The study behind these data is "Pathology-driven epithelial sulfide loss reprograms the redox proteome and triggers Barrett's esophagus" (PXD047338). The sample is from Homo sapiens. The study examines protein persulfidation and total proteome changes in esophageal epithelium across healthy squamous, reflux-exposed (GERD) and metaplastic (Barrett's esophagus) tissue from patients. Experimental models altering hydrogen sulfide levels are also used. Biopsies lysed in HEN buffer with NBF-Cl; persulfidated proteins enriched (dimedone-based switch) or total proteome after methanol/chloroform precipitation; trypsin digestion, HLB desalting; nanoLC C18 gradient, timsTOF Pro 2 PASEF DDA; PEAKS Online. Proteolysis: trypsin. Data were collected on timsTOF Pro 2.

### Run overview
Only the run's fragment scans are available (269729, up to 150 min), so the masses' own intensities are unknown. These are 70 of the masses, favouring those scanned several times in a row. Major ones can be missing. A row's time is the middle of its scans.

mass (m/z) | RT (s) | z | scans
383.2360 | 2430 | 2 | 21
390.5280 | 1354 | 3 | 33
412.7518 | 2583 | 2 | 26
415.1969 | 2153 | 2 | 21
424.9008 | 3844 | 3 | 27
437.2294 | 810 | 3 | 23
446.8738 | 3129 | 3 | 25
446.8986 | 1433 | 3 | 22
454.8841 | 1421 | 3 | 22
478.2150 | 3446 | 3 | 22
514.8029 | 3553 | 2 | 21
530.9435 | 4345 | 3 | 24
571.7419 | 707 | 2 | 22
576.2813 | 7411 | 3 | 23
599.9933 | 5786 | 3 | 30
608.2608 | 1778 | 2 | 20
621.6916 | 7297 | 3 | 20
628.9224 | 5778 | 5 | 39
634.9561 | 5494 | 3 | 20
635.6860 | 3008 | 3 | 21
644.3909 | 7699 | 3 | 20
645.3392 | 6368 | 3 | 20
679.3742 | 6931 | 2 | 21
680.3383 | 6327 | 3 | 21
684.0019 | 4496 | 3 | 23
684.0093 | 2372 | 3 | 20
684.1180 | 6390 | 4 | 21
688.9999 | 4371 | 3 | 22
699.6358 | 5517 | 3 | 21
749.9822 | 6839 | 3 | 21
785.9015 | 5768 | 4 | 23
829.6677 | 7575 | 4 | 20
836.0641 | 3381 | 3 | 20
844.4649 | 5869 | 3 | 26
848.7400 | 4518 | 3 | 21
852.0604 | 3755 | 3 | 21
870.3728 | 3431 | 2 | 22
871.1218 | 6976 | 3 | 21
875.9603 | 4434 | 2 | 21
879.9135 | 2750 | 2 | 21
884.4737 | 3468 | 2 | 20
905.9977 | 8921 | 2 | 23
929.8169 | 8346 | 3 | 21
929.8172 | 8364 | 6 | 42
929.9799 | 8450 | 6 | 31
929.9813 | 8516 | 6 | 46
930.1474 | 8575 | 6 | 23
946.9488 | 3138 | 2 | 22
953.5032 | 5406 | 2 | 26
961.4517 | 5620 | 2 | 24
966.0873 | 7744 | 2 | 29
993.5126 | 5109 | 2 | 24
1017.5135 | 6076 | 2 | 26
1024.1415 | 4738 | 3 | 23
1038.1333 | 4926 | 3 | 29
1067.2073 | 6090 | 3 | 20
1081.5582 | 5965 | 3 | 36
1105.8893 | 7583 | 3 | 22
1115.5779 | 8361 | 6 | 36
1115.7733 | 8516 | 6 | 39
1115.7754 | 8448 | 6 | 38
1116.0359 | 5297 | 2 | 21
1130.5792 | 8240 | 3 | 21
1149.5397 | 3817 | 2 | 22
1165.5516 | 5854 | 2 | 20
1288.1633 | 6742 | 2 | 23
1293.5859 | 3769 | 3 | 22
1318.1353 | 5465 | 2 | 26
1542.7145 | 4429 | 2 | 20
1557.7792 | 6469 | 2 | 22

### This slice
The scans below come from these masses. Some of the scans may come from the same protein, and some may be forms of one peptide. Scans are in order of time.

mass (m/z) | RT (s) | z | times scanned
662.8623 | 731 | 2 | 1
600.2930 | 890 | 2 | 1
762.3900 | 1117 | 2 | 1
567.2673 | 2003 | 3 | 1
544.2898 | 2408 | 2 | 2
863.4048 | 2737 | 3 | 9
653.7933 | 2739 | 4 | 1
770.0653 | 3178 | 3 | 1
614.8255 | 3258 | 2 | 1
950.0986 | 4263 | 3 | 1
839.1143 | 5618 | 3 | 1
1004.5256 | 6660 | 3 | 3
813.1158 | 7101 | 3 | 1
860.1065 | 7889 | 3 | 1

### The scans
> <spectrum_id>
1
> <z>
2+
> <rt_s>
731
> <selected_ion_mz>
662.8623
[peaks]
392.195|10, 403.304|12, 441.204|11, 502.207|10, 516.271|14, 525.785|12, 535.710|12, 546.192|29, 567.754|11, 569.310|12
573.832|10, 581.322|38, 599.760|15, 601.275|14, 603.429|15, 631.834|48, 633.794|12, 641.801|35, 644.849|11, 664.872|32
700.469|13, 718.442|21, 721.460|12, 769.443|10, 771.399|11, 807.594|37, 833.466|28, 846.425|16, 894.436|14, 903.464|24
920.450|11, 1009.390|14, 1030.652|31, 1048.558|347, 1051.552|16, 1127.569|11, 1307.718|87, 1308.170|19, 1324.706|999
Best hit: YLGGTDDTVKKK
Est. probability: 0.99
Peak identities:
y3: 403.30
y10-NH3²⁺: 516.27
y11²⁺: 581.32
y5: 603.43
y6: 718.44
y7: 833.47
y10: 1048.56
parent: 1324.71

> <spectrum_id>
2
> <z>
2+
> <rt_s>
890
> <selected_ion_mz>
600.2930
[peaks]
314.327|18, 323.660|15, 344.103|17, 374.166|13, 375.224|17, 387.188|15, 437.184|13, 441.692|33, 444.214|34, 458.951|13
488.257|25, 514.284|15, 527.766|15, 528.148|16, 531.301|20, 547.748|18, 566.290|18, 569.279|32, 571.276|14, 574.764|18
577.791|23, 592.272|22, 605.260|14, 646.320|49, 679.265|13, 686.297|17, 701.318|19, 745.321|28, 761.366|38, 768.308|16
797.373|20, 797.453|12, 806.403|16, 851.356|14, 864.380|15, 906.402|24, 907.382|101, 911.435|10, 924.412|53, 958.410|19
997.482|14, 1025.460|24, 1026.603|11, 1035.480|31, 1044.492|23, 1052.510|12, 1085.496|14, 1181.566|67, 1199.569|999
Best hit: FKYDDAERR
Est. probability: 0.99
Peak identities:
y4: 531.30
y5: 646.32
y6: 761.37
b7-H2O: 851.36
y7-H2O: 906.40
y7-NH3: 907.38
y7: 924.41
b8: 1025.46
y8-NH3: 1035.48
y8: 1052.51
parent: 1199.57

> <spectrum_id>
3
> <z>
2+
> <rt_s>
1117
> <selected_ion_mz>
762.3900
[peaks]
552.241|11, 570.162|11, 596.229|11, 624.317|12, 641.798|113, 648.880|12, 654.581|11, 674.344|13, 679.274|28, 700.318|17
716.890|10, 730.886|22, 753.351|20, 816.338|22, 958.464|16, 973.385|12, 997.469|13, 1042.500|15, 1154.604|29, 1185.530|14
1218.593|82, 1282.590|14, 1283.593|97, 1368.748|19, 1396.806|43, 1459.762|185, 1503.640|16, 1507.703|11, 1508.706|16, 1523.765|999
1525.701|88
Best hit: IKPVLM[Oxidation]M[Dioxidation]NKMDR
Est. probability: 0.15
Could also be: IKPVLM[Oxidation]MNKM[Dioxidation]DR, probability 0.10; IKPVLMM[Dioxidation]NKM[Oxidation]DR, probability 0.10
The peaks do not settle the modification site.
Peak identities (best match):
y10²⁺: 641.80
b8-NH3: 958.46
y7: 973.39
y9: 1185.53
y10-CH4SO: 1218.59
y10: 1282.59
parent: 1523.77

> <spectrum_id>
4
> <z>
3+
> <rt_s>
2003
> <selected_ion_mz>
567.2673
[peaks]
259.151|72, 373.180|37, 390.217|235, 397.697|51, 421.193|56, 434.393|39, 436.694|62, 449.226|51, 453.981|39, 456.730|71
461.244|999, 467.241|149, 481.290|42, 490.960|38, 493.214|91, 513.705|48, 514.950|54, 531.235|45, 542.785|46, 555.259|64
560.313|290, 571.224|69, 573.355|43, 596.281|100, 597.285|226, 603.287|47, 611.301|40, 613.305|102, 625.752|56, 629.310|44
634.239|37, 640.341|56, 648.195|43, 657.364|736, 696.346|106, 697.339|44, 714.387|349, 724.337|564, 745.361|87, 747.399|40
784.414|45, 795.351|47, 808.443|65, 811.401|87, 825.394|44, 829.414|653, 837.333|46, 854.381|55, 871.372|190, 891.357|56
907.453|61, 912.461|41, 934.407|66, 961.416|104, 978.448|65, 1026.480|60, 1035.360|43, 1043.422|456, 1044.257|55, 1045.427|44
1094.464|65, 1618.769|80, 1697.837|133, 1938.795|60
Best hit: RFYEQM[Oxidation]N[Deamidated]GPVAGASR
Est. probability: 0.99
Peak identities:
y4-NH3: 373.18
b3-H2O: 449.23
y5: 461.24
b3: 467.24
b8-NH3²⁺: 513.71
y6: 560.31
b4: 596.28
y7-NH3: 640.34
y7: 657.36
a5: 696.35
y8: 714.39
b5: 724.34
y9-H2O: 811.40
y9: 829.41
b6: 871.37
b8: 1043.42

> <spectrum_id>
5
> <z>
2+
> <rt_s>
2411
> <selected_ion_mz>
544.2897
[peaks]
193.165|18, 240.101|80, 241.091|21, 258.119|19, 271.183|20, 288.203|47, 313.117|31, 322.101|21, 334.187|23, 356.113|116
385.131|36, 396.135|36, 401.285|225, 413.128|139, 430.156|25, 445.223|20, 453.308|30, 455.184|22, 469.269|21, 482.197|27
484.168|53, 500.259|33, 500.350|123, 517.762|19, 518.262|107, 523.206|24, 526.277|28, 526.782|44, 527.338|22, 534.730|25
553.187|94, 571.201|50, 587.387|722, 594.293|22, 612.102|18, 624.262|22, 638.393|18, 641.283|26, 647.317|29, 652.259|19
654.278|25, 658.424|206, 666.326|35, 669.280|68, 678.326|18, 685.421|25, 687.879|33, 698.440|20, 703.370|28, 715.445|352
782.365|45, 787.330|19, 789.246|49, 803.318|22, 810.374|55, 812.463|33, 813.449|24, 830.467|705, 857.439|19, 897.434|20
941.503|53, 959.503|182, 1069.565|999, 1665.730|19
Best hit: QEN[Deamidated]GASVILR
Est. probability: 0.99
Peak identities:
b2-H2O: 240.10
y2: 288.20
b3-NH3: 356.11
y3: 401.29
b4-NH3: 413.13
b4: 430.16
b5-NH3: 484.17
y4: 500.35
b6-NH3: 571.20
y5: 587.39
y6: 658.42
b7-H2O: 669.28
y7: 715.45
b8-H2O: 782.37
y8-H2O: 812.46
y8-NH3: 813.45
y8: 830.47
y9-H2O: 941.50
y9: 959.50

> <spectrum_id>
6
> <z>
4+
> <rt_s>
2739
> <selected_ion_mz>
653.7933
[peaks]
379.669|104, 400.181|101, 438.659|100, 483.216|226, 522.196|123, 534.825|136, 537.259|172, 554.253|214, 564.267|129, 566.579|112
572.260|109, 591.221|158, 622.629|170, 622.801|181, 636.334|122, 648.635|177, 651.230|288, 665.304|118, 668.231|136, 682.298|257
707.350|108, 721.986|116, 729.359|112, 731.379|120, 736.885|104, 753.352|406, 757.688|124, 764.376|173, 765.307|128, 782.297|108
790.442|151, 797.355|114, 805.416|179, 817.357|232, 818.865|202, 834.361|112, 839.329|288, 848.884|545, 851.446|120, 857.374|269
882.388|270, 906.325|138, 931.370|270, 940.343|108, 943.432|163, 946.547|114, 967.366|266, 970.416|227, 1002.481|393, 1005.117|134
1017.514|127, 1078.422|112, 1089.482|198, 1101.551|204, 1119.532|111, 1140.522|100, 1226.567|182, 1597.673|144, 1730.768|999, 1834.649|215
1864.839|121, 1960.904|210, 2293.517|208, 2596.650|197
Best hit: AQEAPGQAEPPAAAEVQGAGNENEPR + an aluminium ion in place of three protons (+23.958 Da) (site open)
Est. probability: 0.40
Peak identities:
b4: 400.18
internal PGQAE: 483.22
y4-NH3: 522.20
b6: 554.25
y5-NH3: 651.23
b8: 753.35
y6: 782.30
y16²⁺: 817.36
y7: 839.33
y17-NH3²⁺: 857.37
b9: 882.39
y9: 967.37
y10-NH3: 1078.42
y17: 1730.77

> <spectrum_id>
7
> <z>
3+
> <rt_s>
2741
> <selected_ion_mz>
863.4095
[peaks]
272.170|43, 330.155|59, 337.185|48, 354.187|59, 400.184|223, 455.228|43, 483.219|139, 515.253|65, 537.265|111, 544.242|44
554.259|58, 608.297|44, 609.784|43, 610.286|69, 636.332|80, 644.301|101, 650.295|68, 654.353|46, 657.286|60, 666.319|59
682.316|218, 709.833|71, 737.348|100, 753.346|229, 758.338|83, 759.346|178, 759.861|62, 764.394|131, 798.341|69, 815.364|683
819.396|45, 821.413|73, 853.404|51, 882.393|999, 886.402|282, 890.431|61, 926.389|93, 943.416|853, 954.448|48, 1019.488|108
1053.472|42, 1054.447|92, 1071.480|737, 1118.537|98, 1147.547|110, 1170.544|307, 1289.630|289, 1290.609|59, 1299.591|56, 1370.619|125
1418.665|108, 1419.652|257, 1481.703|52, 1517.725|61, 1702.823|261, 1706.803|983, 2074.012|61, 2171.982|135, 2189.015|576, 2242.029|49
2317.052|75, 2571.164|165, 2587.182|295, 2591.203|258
Best hit: AQEAPGQAEPPAAAEVQGAGNENEPR
Est. probability: 0.99
Peak identities:
y2: 272.17
internal PPAA: 337.19
b4: 400.18
internal PGQAE: 483.22
y4: 515.25
internal PPAAAE: 537.27
b6: 554.26
y5: 644.30
y12²⁺: 650.30
b7: 682.32
b8: 753.35
y6: 758.34
y7-NH3: 798.34
y7: 815.36
b9: 882.39
y8: 886.40
y9-NH3: 926.39
y9: 943.42
y10-H2O: 1053.47
y10-NH3: 1054.45
y10: 1071.48
b12: 1147.55
y11: 1170.54
b14: 1289.63
y12: 1299.59
y13: 1370.62
b15: 1418.67
b16: 1517.73
b18: 1702.82
y17: 1706.80
y22-NH3: 2171.98
y22: 2189.02
y23-H2O: 2242.03
b24: 2317.05

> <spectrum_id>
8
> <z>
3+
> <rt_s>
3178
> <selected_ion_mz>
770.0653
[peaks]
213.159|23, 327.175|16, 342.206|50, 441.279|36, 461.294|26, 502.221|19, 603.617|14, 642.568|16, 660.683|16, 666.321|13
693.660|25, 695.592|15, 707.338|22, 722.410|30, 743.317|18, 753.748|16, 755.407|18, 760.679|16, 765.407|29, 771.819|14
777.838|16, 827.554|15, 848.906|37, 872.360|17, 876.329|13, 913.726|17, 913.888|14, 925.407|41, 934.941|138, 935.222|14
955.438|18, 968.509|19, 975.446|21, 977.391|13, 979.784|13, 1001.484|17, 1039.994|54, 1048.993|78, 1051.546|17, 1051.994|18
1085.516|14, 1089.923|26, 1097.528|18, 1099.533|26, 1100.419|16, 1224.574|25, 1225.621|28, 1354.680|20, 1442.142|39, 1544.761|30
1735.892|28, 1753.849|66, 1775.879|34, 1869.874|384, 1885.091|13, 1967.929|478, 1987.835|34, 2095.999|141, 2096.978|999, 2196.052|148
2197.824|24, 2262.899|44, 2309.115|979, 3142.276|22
Best hit: LVEVNGE[Methyl]NVEKETHQQVVSR
Est. probability: 0.30
Peak identities:
b2: 213.16
b3: 342.21
b4: 441.28
b7: 755.41
b9: 968.51
y18-NH3²⁺: 1039.99
b10: 1097.53
b11: 1225.62
b12: 1354.68
y15-H2O: 1735.89
y15: 1753.85
y18: 2096.00

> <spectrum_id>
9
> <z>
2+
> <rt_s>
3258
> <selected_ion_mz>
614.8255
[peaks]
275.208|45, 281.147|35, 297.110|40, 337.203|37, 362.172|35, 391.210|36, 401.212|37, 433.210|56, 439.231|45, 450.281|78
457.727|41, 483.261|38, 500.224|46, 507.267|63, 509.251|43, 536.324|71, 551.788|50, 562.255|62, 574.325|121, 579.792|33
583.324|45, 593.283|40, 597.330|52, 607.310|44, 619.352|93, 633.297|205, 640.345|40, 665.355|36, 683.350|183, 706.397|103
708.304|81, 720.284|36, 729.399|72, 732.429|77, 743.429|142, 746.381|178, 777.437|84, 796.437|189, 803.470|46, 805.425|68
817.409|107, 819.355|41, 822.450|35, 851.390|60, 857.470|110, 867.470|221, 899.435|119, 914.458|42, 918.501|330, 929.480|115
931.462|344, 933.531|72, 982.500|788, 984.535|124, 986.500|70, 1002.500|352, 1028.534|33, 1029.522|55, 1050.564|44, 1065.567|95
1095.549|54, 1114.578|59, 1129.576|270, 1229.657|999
Best hit: VFDAIM[Oxidation]NFKK
Est. probability: 0.99
Peak identities:
y2: 275.21
b3: 362.17
b4: 433.21
y4: 536.32
y5: 683.35
y6: 796.44
y7: 867.47
y8-CH4SO: 918.50
y8: 982.50
y9-CH4SO: 1065.57
y9: 1129.58

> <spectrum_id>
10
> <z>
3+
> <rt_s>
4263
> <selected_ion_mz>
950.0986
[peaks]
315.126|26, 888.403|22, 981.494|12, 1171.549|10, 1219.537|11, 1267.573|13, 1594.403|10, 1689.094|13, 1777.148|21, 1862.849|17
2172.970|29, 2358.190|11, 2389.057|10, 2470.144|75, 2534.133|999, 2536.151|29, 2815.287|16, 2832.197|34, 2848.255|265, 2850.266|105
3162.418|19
Best hit: DAGAPTYM[Oxidation]YEFQYRPSFSSDM[Oxidation]KPK
Est. probability: 0.60
Peak identities:
b4: 315.13
y20²⁺: 1267.57
y15: 1862.85
y17: 2172.97
y20-CH4SO: 2470.14
y20: 2534.13
parent: 2848.26

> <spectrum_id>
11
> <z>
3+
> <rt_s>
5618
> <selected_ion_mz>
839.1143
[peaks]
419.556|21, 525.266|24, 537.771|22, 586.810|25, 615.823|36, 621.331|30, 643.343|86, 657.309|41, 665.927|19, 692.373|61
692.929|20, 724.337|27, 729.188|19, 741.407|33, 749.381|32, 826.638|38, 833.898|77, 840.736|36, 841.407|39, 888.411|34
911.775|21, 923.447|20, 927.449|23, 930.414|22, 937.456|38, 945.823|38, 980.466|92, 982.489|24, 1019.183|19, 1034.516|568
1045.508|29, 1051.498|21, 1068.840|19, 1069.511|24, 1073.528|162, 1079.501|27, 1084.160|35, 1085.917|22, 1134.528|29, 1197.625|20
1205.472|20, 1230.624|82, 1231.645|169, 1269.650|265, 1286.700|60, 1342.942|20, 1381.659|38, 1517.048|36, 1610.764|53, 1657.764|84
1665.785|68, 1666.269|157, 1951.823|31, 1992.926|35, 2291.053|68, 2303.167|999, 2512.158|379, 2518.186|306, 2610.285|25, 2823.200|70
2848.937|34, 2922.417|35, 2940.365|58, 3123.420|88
Best hit: VIPSQEHLNGPLPVPFTN[Deamidated]GEIQK
Est. probability: 0.30
Peak identities:
b11²⁺: 586.81
y11²⁺: 615.82
b12²⁺: 643.34
b14²⁺: 741.41
y8: 937.46
y9: 1034.52
y11: 1230.62
y21: 2303.17

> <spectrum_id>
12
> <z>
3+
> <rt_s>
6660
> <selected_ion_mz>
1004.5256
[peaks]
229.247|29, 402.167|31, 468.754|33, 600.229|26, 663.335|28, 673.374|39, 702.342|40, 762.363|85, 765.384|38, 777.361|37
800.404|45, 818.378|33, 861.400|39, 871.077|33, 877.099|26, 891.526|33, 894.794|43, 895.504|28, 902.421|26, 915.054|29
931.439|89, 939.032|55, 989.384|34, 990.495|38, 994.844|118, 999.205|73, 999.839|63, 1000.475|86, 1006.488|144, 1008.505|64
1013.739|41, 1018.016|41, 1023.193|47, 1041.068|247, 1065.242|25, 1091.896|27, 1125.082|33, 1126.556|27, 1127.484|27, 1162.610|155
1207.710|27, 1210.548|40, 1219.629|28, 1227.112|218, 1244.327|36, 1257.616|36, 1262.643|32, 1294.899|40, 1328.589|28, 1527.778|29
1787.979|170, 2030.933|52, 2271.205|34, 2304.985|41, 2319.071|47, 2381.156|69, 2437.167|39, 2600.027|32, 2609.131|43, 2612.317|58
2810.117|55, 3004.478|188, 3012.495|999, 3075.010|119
Best hit: SLLSSAENEPPVPLVSNWRPPQPINNR
Est. probability: 0.60
Peak identities:
b9: 931.44
y18²⁺: 1041.07
y20²⁺: 1162.61
y22²⁺: 1262.64
y15: 1787.98
b21: 2271.21

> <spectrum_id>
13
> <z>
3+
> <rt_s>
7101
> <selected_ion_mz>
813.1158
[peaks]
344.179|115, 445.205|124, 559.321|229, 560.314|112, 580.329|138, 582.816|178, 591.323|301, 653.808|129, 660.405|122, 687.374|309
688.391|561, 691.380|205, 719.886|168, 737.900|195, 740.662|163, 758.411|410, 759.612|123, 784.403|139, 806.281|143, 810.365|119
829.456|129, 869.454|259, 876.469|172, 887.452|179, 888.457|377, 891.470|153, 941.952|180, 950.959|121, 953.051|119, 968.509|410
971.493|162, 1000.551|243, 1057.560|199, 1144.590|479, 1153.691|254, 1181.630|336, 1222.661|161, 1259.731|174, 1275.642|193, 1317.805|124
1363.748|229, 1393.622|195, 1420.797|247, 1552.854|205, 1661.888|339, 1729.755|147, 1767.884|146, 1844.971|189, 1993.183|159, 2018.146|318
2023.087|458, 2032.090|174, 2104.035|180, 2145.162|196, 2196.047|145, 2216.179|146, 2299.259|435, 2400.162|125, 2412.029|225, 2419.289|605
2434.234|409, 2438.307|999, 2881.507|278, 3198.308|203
Best hit: no peptide assigned

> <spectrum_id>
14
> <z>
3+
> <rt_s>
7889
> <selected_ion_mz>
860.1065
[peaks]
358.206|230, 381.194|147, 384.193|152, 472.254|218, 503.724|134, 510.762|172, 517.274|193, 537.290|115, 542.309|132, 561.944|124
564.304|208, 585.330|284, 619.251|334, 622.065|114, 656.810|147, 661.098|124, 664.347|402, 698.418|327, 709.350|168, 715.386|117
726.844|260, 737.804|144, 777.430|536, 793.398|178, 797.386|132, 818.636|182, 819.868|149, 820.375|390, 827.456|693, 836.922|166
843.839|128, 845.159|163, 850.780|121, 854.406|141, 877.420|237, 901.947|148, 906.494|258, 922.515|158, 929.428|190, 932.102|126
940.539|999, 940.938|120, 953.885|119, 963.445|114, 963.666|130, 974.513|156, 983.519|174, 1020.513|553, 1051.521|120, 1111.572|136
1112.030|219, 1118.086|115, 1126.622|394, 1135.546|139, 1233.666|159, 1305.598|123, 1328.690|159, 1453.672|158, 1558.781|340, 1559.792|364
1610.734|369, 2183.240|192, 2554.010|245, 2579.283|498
Best hit: M[Oxidation]KGLAFIQDPDGYWIEILNPNK
Est. probability: 0.99
Peak identities:
y3: 358.21
y4: 472.25
b9²⁺: 510.76
b5: 517.27
y5: 585.33
internal PDGYW: 619.25
b6: 664.35
y6: 698.42
b13²⁺: 726.84
b7: 777.43
b14²⁺: 819.87
y7: 827.46
y8-H2O: 922.52
y8: 940.54
b16²⁺: 940.94
b9: 1020.51
y9: 1126.62
y11-H2O: 1328.69
y13: 1558.78
y13 isotope: 1559.79

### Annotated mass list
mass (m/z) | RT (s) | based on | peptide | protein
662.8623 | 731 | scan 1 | YLGGTDDTVKKK | CES1
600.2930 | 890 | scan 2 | FKYDDAERR | EEF1D
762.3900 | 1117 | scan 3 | IKPVLM[Oxidation]M[Dioxidation]NKMDR (only a guess) | EEF2, if the peptide is right
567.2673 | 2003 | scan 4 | RFYEQM[Oxidation]N[Deamidated]GPVAGASR | EEF1D
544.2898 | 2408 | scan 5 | QEN[Deamidated]GASVILR | EEF1D
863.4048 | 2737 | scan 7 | AQEAPGQAEPPAAAEVQGAGNENEPR | NHERF1
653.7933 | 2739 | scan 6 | AQEAPGQAEPPAAAEVQGAGNENEPR with an aluminium ion in place of three protons (+23.958 Da) (unlocalised) (only a guess) | NHERF1, if the peptide is right
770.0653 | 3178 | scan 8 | LVEVNGE[Methyl]NVEKETHQQVVSR (only a guess) | NHERF1, if the peptide is right
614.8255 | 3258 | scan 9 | VFDAIM[Oxidation]NFKK | EEF2
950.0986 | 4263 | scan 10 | DAGAPTYM[Oxidation]YEFQYRPSFSSDM[Oxidation]KPK (uncertain) | CES1, if the peptide is right
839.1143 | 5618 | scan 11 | VIPSQEHLNGPLPVPFTN[Deamidated]GEIQK (only a guess) | NHERF1, if the peptide is right
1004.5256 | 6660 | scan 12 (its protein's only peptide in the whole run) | SLLSSAENEPPVPLVSNWRPPQPINNR (uncertain) | CA3, if the peptide is right (rests on one peptide)
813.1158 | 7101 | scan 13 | no label | -
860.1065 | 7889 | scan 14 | M[Oxidation]KGLAFIQDPDGYWIEILNPNK | GLO1

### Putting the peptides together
- Scans 2, 4 and 5: 3 peptides of Elongation factor 1-delta (EEF1D, P29692). These scans cover residues 16-48 of its 281 residues.